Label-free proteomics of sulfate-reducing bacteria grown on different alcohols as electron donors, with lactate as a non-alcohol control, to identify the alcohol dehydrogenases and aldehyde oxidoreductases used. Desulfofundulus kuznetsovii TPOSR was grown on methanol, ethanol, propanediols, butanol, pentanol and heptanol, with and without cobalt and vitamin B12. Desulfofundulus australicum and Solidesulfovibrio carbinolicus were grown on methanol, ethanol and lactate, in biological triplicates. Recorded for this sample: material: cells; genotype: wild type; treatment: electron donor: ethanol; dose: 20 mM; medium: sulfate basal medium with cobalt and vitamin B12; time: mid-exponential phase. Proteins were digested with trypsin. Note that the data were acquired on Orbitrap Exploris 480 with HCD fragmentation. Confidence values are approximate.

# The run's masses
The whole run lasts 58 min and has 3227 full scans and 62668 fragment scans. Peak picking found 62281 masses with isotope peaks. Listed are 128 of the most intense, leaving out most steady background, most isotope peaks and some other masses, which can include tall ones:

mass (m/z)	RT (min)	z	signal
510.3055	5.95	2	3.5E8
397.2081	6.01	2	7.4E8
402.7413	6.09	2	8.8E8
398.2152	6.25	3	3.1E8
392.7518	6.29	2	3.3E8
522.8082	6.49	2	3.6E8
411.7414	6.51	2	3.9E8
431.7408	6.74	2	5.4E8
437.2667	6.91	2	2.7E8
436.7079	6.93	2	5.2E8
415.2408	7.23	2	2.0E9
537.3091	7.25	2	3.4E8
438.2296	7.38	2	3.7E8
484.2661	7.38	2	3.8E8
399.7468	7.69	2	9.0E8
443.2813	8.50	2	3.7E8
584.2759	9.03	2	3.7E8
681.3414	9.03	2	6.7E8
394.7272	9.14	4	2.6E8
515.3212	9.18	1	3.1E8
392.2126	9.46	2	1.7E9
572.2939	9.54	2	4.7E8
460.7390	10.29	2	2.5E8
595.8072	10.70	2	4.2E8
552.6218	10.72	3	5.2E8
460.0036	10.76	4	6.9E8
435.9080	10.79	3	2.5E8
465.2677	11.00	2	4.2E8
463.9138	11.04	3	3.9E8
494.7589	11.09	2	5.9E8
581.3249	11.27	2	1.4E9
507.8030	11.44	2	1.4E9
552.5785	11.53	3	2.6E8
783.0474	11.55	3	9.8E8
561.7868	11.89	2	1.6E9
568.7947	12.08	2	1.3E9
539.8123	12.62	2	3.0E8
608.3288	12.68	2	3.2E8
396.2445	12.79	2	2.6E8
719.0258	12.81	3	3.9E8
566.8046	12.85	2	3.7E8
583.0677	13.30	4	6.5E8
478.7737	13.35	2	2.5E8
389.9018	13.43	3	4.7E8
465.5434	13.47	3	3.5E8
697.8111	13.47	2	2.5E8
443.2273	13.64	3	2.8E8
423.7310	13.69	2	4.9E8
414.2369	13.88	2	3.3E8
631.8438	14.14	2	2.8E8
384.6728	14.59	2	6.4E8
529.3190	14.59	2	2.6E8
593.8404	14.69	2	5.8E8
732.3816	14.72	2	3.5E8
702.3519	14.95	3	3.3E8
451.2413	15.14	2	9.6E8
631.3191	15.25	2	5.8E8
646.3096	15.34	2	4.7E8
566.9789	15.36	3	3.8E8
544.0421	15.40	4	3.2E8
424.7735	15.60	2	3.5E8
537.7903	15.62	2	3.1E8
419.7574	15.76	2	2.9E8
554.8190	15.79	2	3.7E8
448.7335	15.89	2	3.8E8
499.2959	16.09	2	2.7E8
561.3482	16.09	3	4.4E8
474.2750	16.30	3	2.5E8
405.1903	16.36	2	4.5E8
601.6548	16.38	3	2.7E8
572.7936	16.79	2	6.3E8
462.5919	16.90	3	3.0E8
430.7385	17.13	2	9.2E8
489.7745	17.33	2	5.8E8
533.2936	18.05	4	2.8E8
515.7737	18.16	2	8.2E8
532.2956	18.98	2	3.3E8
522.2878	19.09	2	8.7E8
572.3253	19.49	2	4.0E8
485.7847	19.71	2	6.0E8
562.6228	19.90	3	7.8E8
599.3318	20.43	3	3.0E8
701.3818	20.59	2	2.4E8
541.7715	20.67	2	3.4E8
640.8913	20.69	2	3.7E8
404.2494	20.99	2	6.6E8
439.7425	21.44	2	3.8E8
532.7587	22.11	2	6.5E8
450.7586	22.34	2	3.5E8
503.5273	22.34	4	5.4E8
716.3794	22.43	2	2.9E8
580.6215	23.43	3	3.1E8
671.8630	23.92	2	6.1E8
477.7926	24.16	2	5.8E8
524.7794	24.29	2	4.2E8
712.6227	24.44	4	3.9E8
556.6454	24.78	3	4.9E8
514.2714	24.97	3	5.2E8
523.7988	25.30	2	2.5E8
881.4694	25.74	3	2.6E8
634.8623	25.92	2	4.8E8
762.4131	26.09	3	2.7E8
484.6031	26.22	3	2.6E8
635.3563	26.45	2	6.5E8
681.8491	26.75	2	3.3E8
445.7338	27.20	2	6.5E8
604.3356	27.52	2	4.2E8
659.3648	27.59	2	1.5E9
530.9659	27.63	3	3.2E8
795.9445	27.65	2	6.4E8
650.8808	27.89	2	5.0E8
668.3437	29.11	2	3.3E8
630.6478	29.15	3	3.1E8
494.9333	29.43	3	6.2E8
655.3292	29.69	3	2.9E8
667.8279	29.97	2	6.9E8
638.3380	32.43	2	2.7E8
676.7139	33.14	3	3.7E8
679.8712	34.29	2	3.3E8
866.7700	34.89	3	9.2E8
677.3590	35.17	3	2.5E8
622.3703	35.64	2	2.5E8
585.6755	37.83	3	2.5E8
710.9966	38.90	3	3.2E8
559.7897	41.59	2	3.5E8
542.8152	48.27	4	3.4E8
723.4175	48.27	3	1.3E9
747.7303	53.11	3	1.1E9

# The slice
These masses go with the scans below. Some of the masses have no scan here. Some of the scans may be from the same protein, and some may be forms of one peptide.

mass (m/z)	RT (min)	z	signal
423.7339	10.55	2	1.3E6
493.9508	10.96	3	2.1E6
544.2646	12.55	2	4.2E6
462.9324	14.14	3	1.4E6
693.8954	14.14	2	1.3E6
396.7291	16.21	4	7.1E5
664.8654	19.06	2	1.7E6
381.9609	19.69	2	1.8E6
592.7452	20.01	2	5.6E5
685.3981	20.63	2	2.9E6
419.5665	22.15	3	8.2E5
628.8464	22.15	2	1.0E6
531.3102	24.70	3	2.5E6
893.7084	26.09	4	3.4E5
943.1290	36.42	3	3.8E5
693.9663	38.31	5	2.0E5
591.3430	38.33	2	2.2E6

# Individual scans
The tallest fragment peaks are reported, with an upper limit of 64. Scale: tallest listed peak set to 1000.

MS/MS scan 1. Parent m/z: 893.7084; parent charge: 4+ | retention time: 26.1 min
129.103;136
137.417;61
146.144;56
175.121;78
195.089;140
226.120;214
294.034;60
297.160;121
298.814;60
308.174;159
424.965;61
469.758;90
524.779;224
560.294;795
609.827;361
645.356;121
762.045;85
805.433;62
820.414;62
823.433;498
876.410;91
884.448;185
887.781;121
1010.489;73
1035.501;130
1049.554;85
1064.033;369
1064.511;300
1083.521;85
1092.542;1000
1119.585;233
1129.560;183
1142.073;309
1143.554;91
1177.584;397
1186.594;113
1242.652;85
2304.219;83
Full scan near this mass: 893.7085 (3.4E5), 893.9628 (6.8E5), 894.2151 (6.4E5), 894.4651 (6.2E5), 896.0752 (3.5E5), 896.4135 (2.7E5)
Interpreted peaks:
- y1, 175.121
- y18++, 1035.501
- y19++, 1064.033
- y20++, 1092.542
- y21++, 1142.073
- y22++, 1177.584
- b8, 823.433
- b11, 1119.585
- y20-H2O++, 1083.521
- b8-H2O, 805.433
- int QP, 226.120
- int AQP, 297.160
Top candidate: TPTPVQAQPQAVAVGGGSATFAHSWSVYTDKEKR
Reliability: tentative
From: Uncharacterized protein (C3Y92_08905, A0A4P6HJQ1, Solidesulfovibrio carbinolicus), if the peptide is right

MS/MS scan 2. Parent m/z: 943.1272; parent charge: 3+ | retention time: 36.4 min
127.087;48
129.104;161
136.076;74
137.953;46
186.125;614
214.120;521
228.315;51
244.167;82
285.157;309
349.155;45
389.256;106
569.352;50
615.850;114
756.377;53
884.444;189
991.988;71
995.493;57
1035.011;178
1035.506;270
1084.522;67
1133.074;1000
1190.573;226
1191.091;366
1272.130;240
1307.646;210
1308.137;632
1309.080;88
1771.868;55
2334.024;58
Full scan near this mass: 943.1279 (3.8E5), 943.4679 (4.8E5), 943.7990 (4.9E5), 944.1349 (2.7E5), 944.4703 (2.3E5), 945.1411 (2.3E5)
Interpreted peaks:
- y3, 389.256
- y10++, 615.850
- y15++, 884.444
- y18++, 1035.011
- y19++, 1084.522
- y20++, 1133.074
- y21++, 1190.573
- y22++, 1272.130
- y23++, 1307.646
- b2, 214.120
- b3, 285.157
- a2, 186.125
- imm(Y), 136.076
- y18++ isotope, 1035.506
- y23++ isotope, 1308.137
Top candidate: NVAYDPVSVDFMSGDERTQVLDTLR
Reliability: fairly confident
From: Glutaredoxin family protein (C3Y92_15985, A0A4P6HN28, Solidesulfovibrio carbinolicus)

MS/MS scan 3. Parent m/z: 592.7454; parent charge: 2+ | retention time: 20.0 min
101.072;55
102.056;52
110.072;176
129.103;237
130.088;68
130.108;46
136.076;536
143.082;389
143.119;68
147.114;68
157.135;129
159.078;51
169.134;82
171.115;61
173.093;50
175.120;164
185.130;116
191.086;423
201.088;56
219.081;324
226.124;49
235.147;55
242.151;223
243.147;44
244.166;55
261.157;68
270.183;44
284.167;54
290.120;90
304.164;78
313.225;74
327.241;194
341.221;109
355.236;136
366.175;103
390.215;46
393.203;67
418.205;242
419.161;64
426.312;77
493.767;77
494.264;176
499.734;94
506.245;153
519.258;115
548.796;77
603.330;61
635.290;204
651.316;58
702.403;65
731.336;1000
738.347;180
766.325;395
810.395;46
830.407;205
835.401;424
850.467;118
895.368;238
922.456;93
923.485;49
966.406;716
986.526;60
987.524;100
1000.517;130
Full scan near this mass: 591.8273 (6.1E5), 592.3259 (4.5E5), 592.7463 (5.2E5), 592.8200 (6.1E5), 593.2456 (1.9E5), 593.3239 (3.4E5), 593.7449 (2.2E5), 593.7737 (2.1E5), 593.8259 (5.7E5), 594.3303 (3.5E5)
Interpreted peaks:
- y1, 175.120
- y2, 304.164
- y4, 506.245
- y5, 635.290
- y6, 766.325
- y7, 895.368
- y8, 966.406
- b2, 219.081
- b3, 290.120
- b4, 419.161
- a2, 191.086
- imm(E), 102.056
Top candidate: SMAEMEAMER
Reliability: confident
From: Two-component system response regulator (C3Y92_07975, A0A4P6HJ97, Solidesulfovibrio carbinolicus)

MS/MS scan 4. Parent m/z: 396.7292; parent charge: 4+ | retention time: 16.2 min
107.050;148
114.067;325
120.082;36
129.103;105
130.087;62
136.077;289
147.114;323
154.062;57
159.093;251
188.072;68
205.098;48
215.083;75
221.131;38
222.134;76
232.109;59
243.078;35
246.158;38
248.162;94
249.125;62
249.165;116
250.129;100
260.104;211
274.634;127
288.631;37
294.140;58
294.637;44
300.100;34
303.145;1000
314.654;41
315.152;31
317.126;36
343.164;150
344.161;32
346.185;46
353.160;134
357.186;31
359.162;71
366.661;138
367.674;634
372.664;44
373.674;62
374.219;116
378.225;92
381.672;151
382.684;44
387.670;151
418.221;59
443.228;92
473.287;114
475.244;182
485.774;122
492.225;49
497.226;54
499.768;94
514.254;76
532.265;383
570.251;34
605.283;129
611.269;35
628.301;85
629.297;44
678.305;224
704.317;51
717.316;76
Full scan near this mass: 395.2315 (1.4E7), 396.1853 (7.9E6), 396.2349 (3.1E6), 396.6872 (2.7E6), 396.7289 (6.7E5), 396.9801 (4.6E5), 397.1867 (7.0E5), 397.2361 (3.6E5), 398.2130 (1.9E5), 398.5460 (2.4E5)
Interpreted peaks:
- y2, 246.158
- y3, 374.219
- y4, 473.287
- b8++, 443.228
- b9++, 499.768
- b2-NH3++, 120.082
Top candidate: VRGDKVDDIIVQAR
Reliability: fairly confident
From: Uncharacterized protein (C3Y92_08905, A0A4P6HJQ1, Solidesulfovibrio carbinolicus)

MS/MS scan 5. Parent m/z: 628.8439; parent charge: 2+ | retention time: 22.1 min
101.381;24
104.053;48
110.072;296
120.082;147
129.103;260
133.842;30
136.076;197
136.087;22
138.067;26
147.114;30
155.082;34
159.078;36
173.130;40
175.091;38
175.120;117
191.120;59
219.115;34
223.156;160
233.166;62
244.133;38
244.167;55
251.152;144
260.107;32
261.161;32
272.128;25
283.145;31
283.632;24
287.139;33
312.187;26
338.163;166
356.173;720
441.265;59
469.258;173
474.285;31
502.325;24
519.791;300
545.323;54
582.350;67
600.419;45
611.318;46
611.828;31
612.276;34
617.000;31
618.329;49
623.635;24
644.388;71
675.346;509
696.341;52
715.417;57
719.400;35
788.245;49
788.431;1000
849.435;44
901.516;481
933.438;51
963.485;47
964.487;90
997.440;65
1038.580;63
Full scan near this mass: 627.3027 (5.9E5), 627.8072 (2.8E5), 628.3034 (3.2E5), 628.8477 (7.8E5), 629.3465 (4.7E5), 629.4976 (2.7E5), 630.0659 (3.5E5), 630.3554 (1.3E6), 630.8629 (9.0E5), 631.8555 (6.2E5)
Interpreted peaks:
- y1, 175.120
- y5, 618.329
- y6, 675.346
- y7, 788.431
- y8, 901.516
- y9, 1038.580
- y9++, 519.791
- b2, 219.115
- b3, 356.173
- b4, 469.258
- b5, 582.350
- y2-NH3, 287.139
- b3-H2O, 338.163
- a2, 191.120
- a4, 441.265
- int HI-CO, 223.156
- int HI, 251.152
- imm(H), 110.072
- imm(F), 120.082
Top candidate: AFHIIGSNLER
Reliability: confident
From: Phosphate uptake regulator PhoU (C3Y92_08255, A0A4P6HJ59, Solidesulfovibrio carbinolicus)

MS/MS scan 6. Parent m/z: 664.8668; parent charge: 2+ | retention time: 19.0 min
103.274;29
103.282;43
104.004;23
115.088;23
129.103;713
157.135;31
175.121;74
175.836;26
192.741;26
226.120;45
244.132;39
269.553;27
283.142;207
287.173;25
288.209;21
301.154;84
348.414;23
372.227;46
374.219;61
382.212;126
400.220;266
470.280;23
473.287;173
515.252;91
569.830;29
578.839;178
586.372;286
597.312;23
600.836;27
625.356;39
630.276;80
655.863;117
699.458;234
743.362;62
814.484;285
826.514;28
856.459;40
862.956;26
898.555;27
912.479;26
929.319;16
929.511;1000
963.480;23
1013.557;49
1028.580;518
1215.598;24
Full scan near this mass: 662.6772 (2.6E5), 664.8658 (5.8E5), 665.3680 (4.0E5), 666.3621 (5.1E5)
Interpreted peaks:
- y1, 175.121
- y3, 374.219
- y4, 473.287
- y5, 586.372
- y6, 699.458
- y7, 814.484
- y8, 929.511
- y9, 1028.580
- y10++, 578.839
- b3, 301.154
- b4, 400.220
- b5, 515.252
- b6, 630.276
- b7, 743.362
- b8, 856.459
- y8-NH3, 912.479
- y10-H2O++, 569.830
- b3-H2O, 283.142
- b4-H2O, 382.212
- a4, 372.227
- prec-H2O++, 655.863
- int DK, 244.132
Top candidate: GDKVDDIIVQAR
Reliability: confident
From: Uncharacterized protein (C3Y92_08905, A0A4P6HJQ1, Solidesulfovibrio carbinolicus)

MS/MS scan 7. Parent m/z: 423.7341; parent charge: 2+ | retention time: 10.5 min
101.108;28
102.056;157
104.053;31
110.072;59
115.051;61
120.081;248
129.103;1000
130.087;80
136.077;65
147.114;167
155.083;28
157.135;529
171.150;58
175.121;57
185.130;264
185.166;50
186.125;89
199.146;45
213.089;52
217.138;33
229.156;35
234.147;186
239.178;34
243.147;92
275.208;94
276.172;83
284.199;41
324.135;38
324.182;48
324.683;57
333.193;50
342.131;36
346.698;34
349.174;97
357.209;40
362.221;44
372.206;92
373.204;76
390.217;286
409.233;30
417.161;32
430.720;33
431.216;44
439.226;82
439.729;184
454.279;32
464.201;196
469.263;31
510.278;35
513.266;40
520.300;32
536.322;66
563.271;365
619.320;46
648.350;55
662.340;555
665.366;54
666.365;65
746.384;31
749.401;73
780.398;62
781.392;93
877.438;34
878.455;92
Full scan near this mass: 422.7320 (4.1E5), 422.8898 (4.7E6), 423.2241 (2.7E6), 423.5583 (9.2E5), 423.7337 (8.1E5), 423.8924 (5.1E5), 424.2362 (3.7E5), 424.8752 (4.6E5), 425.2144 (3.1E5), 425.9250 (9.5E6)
Interpreted peaks:
- y1, 147.114
- y2, 234.147
- y3, 349.174
- y4, 464.201
- y5, 563.271
- y6, 662.340
- b2, 185.130
- b3, 284.199
- y1-H2O, 129.103
- y1-NH3, 130.087
- a2, 157.135
- int VDDS, 417.161
- imm(K), 101.108
Top candidate: ALVVDDSK
Reliability: confident
From: Two-component system response regulator (C3Y92_07975, A0A4P6HJ97, Solidesulfovibrio carbinolicus)

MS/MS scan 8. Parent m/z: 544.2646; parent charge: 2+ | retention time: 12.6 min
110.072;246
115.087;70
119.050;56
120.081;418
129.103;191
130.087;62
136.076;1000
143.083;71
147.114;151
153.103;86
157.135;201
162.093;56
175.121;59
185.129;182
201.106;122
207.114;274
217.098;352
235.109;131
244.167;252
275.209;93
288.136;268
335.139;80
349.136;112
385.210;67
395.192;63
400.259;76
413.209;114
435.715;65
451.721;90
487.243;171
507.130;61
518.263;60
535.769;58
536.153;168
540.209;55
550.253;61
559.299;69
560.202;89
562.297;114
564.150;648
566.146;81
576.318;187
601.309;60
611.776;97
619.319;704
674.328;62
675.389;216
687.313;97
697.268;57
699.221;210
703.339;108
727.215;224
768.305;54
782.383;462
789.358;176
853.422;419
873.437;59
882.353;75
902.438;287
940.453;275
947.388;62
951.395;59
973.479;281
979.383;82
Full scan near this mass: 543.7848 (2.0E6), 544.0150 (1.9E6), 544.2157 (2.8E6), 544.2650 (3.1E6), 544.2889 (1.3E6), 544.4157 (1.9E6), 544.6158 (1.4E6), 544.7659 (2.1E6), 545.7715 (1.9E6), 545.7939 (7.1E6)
Interpreted peaks:
- y1, 175.121
- y5, 562.297
- y6, 619.319
- y7, 782.383
- y8, 853.422
- y9, 940.453
- b2, 235.109
- y6-H2O, 601.309
- b2-H2O, 217.098
- b3-H2O, 288.136
- a2, 207.114
- imm(F), 120.081
- imm(Y), 136.076
Top candidate: FSAYGTTNAR
Reliability: confident
From: Outer membrane protein beta-barrel domain-containing protein (C3Y92_10865, A0A4P6HL45, Solidesulfovibrio carbinolicus)

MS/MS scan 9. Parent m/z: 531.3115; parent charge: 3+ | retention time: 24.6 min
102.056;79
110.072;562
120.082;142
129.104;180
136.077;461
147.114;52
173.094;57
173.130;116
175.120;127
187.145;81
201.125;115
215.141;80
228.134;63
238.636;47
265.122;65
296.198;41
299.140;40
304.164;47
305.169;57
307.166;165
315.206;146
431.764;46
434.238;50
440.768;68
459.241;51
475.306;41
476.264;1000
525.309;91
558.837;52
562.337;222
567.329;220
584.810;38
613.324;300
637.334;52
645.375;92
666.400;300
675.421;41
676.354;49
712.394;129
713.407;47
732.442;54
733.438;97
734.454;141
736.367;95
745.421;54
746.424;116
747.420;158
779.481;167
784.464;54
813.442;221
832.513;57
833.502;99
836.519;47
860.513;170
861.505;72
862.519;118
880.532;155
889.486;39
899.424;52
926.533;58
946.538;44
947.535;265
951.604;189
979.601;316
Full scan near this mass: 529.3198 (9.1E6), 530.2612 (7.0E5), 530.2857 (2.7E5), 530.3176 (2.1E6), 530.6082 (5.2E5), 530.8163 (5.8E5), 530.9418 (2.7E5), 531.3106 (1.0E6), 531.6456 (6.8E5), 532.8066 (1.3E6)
Interpreted peaks:
- y1, 175.120
- y4, 476.264
- y4++, 238.636
- y5, 613.324
- y5++, 307.166
- y6, 712.394
- y7, 813.442
- y8, 926.533
- b5, 567.329
- b6, 666.400
- b7, 779.481
- b8, 880.532
- b8++, 440.768
- b9, 979.601
- b10++, 558.837
- y4-NH3, 459.241
- b8-H2O, 862.519
- b8-H2O++, 431.764
- a9, 951.604
- prec-H2O+++, 525.309
- int TV-CO, 173.130
- int LT-CO, 187.145
- int TV, 201.125
- int LT, 215.141
- imm(E), 102.056
- imm(H), 110.072
- imm(F), 120.082
Top candidate: ARLPEVLTVHPGFR
Reliability: confident
From: Phosphate uptake regulator PhoU (C3Y92_08255, A0A4P6HJ59, Solidesulfovibrio carbinolicus)

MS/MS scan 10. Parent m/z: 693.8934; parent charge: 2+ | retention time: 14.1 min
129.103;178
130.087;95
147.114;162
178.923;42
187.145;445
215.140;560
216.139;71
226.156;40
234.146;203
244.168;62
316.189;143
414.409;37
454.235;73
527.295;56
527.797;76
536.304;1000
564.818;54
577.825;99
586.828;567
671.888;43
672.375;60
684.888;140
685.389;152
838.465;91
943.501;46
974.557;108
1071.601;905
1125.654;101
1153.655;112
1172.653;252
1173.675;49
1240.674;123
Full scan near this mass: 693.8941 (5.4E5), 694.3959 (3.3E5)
Interpreted peaks:
- y1, 147.114
- y2, 234.146
- y4, 454.235
- y9, 974.557
- y10, 1071.601
- y10++, 536.304
- y11, 1172.653
- y11++, 586.828
- b2, 215.140
- b3, 316.189
- b11, 1153.655
- b12, 1240.674
- y1-H2O, 129.103
- y1-NH3, 130.087
- y2-H2O, 216.139
- y10-H2O++, 527.295
- y10-NH3++, 527.797
- y11-H2O++, 577.825
- a2, 187.145
- a11, 1125.654
- prec-H2O++, 684.888
- prec-NH3++, 685.389
Top candidate: TLTPGPRPIGYSK
Reliability: confident
From: Phosphate uptake regulator PhoU (C3Y92_08255, A0A4P6HJ59, Solidesulfovibrio carbinolicus)

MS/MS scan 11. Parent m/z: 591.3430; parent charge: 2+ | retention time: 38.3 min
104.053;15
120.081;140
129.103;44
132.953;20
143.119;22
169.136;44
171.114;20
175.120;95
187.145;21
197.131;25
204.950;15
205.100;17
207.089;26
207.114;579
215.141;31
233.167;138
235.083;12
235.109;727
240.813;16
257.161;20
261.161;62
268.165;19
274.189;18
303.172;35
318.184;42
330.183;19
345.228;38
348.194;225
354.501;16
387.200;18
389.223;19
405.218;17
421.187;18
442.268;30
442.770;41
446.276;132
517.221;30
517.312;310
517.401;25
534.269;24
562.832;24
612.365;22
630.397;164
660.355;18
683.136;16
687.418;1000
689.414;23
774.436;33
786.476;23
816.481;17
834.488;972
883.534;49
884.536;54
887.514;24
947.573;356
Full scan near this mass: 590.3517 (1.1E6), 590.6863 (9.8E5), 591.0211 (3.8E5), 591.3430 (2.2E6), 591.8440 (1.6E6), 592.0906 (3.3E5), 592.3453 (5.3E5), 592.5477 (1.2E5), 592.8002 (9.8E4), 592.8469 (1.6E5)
Interpreted peaks:
- y1, 175.120
- y2, 274.189
- y3, 345.228
- y4, 446.276
- y5, 517.312
- y6, 630.397
- y7, 687.418
- y8, 834.488
- y9, 947.573
- b2, 235.109
- b3, 348.194
- y2-NH3, 257.161
- y8-H2O, 816.481
- b3-H2O, 330.183
- b5-H2O, 534.269
- a2, 207.114
- int GL-CO, 143.119
- int GL, 171.114
- int FG, 205.100
- int FL-CO, 233.167
- int FL, 261.161
- int LFG, 318.184
- int FGLA, 389.223
- imm(F), 120.081
Top candidate: SFLFGLATAVR
Reliability: confident
From: Uncharacterized protein (C3Y92_08905, A0A4P6HJQ1, Solidesulfovibrio carbinolicus)

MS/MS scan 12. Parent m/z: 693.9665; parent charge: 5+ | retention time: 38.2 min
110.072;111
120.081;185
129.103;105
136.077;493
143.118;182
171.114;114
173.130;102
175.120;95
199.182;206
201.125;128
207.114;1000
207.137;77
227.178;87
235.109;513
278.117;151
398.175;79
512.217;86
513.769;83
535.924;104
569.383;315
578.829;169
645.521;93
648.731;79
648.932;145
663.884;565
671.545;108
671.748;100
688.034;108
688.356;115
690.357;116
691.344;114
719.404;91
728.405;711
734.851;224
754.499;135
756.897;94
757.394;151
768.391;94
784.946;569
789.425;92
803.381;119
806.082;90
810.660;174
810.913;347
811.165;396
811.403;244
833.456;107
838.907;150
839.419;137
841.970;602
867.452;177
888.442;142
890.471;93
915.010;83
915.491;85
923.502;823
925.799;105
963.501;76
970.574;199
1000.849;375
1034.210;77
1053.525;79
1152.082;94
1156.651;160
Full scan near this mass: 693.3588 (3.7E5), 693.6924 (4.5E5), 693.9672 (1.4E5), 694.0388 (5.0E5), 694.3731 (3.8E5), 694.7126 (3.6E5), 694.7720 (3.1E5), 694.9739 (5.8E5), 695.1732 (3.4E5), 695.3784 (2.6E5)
Interpreted peaks:
- y1, 175.120
- y12++, 691.344
- y13++, 734.851
- y14++, 803.381
- y14+++, 535.924
- y15++, 838.907
- y16++, 888.442
- y22+++, 811.403
- y29^5, 648.731
- b2, 227.178
- b14++, 789.425
- a2, 199.182
- prec-H2O^5, 690.357
- imm(H), 110.072
- imm(F), 120.081
- y29^5 isotope, 648.932
Top candidate: IISQHIADRTPFPTIVAHSFAEAEAAMTERR
Reliability: fairly confident
From: Two-component system response regulator (C3Y92_07975, A0A4P6HJ97, Solidesulfovibrio carbinolicus)

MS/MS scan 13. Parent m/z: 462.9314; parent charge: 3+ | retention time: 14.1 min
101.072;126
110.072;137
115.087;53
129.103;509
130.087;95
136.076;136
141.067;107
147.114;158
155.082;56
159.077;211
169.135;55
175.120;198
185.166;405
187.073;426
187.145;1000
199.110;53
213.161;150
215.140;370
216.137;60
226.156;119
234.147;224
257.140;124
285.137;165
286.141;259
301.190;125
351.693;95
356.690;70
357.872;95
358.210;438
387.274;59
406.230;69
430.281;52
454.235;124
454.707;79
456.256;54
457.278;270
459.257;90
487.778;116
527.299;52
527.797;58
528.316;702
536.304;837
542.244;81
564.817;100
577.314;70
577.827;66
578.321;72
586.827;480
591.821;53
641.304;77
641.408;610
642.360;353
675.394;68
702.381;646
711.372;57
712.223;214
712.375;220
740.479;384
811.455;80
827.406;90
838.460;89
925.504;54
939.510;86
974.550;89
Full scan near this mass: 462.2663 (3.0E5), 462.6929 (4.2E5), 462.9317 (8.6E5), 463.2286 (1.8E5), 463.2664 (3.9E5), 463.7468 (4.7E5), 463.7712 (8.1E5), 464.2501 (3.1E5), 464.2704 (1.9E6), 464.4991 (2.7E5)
Same neutral mass as scan 10, at another charge and at about the same time. Shared peaks include scan 10's b2, y1, y2, y4, y9, y10++ and y11++.
Interpreted peaks:
- y1, 147.114
- y2, 234.147
- y3++, 199.110
- y4, 454.235
- y9, 974.550
- y9++, 487.778
- y10++, 536.304
- y10+++, 357.872
- y11++, 586.827
- b2, 215.140
- y1-H2O, 129.103
- y1-NH3, 130.087
- y2-H2O, 216.137
- y10-H2O++, 527.299
- y10-NH3++, 527.797
- y11-H2O++, 577.827
- y11-NH3++, 578.321
- a2, 187.145
- imm(Y), 136.076
Top candidate: TLTPGPRPIGYSK
Reliability: confident
From: Phosphate uptake regulator PhoU (C3Y92_08255, A0A4P6HJ59, Solidesulfovibrio carbinolicus)
Probably mixed in: GEVIAVGPGK/2 at m/z 463.77, with b2 187.073, b3 286.141, y3 301.190, y4 358.210, y5 457.278, y6 528.316

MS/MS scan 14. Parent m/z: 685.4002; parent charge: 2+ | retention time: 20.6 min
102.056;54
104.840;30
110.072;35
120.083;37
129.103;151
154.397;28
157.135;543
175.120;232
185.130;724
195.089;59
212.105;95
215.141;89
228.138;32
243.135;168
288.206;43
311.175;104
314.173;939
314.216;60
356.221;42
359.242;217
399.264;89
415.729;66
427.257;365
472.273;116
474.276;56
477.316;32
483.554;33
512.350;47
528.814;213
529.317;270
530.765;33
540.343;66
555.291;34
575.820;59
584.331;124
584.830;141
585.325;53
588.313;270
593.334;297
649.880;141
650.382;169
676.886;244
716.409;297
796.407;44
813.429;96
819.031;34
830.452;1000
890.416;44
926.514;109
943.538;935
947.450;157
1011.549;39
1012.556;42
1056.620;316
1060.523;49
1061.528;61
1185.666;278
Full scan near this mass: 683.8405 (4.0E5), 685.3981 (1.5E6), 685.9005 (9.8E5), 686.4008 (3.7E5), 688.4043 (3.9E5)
Interpreted peaks:
- y1, 175.120
- y2, 288.206
- y3, 359.242
- y4, 474.276
- y5, 588.313
- y6, 716.409
- y7, 830.452
- y7++, 415.729
- y8, 943.538
- y8++, 472.273
- y9, 1056.620
- y9++, 528.814
- y10, 1185.666
- y10++, 593.334
- y11++, 649.880
- b2, 185.130
- b3, 314.173
- b4, 427.257
- b5, 540.343
- b9, 1011.549
- y7-NH3, 813.429
- y8-NH3, 926.514
- y10-H2O++, 584.331
- y10-NH3++, 584.830
- a2, 157.135
- a4, 399.264
- a5, 512.350
- prec-NH3++, 676.886
- int LE-CO, 215.141
- int LN, 228.138
- int LE, 243.135
- int LEI, 356.221
- imm(E), 102.056
- y9++ isotope, 529.317
- y11++ isotope, 650.382
- b9 isotope, 1012.556
Top candidate: ALEILNKNDAIR
Reliability: confident
From: Two-component system response regulator (C3Y92_07975, A0A4P6HJ97, Solidesulfovibrio carbinolicus)

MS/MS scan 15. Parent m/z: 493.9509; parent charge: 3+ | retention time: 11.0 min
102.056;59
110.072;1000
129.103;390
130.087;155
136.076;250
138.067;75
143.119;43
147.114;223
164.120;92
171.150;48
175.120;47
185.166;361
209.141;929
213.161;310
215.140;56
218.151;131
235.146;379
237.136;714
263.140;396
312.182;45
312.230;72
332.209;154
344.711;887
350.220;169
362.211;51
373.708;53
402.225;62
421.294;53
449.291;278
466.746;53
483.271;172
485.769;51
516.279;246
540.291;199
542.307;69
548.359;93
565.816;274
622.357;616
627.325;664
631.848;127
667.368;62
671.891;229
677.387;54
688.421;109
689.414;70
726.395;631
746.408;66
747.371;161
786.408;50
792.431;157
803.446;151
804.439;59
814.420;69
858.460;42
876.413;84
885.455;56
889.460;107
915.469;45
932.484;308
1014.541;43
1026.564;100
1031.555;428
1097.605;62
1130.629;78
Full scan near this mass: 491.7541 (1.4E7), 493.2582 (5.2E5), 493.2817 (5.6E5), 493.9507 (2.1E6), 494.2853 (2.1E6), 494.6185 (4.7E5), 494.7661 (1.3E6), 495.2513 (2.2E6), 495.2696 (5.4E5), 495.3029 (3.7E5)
Interpreted peaks:
- y1, 147.114
- y2, 218.151
- y6, 688.421
- y6++, 344.711
- y7, 803.446
- y7++, 402.225
- y8, 932.484
- y8++, 466.746
- y9, 1031.555
- y9++, 516.279
- y10, 1130.629
- y10++, 565.816
- y11++, 622.357
- y12++, 671.891
- b2, 237.136
- b3, 350.220
- b4, 449.291
- b5, 548.359
- b7, 792.431
- b11++, 631.848
- b12++, 667.368
- y1-H2O, 129.103
- y1-NH3, 130.087
- y7-NH3, 786.408
- b3-H2O, 332.209
- a2, 209.141
- a4, 421.294
- int VL-CO, 185.166
- int VL, 213.161
- int VLV, 312.230
- imm(E), 102.056
- imm(H), 110.072
Top candidate: HVLVVEDSRVQAK
Reliability: confident
From: Two-component system response regulator (C3Y92_07975, A0A4P6HJ97, Solidesulfovibrio carbinolicus)

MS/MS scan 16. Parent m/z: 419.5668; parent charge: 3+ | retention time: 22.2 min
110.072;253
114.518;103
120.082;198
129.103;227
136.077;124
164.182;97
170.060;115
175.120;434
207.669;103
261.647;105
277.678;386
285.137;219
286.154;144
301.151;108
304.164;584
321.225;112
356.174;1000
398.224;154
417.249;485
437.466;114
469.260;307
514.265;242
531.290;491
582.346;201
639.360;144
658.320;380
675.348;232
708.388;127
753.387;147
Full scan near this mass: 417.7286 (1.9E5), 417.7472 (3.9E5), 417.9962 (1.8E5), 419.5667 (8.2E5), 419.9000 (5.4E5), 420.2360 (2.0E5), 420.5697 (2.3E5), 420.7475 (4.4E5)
The same neutral mass as scan 5, at another charge and at about the same time. Shared peaks include that scan's b3, b4, b5, y1 and y6.
Interpreted peaks:
- y1, 175.120
- y2, 304.164
- y3, 417.249
- y4, 531.290
- y6, 675.348
- b3, 356.174
- b4, 469.260
- b5, 582.346
- b6, 639.360
- y2-H2O, 286.154
- y4-NH3, 514.265
- y5-NH3++, 301.151
- y6-NH3, 658.320
- b7-H2O, 708.388
- int FH, 285.137
- int FHI, 398.224
- imm(H), 110.072
- imm(F), 120.082
Top candidate: AFHIIGSNLER
Reliability: confident
From: Phosphate uptake regulator PhoU (C3Y92_08255, A0A4P6HJ59, Solidesulfovibrio carbinolicus)

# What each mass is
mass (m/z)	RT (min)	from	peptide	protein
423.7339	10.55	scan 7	ALVVDDSK	Two-component system response regulator (A0A4P6HJ97)
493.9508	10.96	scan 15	HVLVVEDSRVQAK	Two-component system response regulator (A0A4P6HJ97)
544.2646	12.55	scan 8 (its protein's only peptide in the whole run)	FSAYGTTNAR	Outer membrane protein beta-barrel domain-containing protein (A0A4P6HL45) (rests on one peptide)
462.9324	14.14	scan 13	TLTPGPRPIGYSK	Phosphate uptake regulator PhoU (A0A4P6HJ59)
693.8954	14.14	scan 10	TLTPGPRPIGYSK	Phosphate uptake regulator PhoU (A0A4P6HJ59)
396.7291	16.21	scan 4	VRGDKVDDIIVQAR	Uncharacterized protein (A0A4P6HJQ1)
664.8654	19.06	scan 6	GDKVDDIIVQAR	Uncharacterized protein (A0A4P6HJQ1)
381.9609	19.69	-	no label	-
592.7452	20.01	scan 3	SMAEMEAMER	Two-component system response regulator (A0A4P6HJ97)
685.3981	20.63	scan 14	ALEILNKNDAIR	Two-component system response regulator (A0A4P6HJ97)
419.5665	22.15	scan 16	AFHIIGSNLER	Phosphate uptake regulator PhoU (A0A4P6HJ59)
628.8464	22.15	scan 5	AFHIIGSNLER	Phosphate uptake regulator PhoU (A0A4P6HJ59)
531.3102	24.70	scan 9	ARLPEVLTVHPGFR	Phosphate uptake regulator PhoU (A0A4P6HJ59)
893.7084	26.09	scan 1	TPTPVQAQPQAVAVGGGSATFAHSWSVYTDKEKR (uncertain)	Uncharacterized protein (A0A4P6HJQ1), if the peptide is right
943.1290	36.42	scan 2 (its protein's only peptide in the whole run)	NVAYDPVSVDFMSGDERTQVLDTLR	Glutaredoxin family protein (A0A4P6HN28) (rests on one peptide)
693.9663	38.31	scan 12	IISQHIADRTPFPTIVAHSFAEAEAAMTERR	Two-component system response regulator (A0A4P6HJ97)
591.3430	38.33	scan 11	SFLFGLATAVR	Uncharacterized protein (A0A4P6HJQ1)

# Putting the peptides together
- Scans 3, 7, 12, 14 and 15: 5 peptides of Two-component system response regulator (C3Y92_07975, A0A4P6HJ97, Solidesulfovibrio carbinolicus). These scans cover residues 6-49, 107-116, 129-136 and 162-173 of its 262 residues.
- Scans 4, 6 and 11: 3 peptides of Uncharacterized protein (C3Y92_08905, A0A4P6HJQ1, Solidesulfovibrio carbinolicus). These scans cover residues 61-71 and 138-151 of its 170 residues. Scan 1 may belong here too.
- Scans 5, 9, 10, 13 and 16: 3 peptides of Phosphate uptake regulator PhoU (C3Y92_08255, A0A4P6HJ59, Solidesulfovibrio carbinolicus). These scans cover residues 75-85, 341-353 and 357-370 of its 543 residues.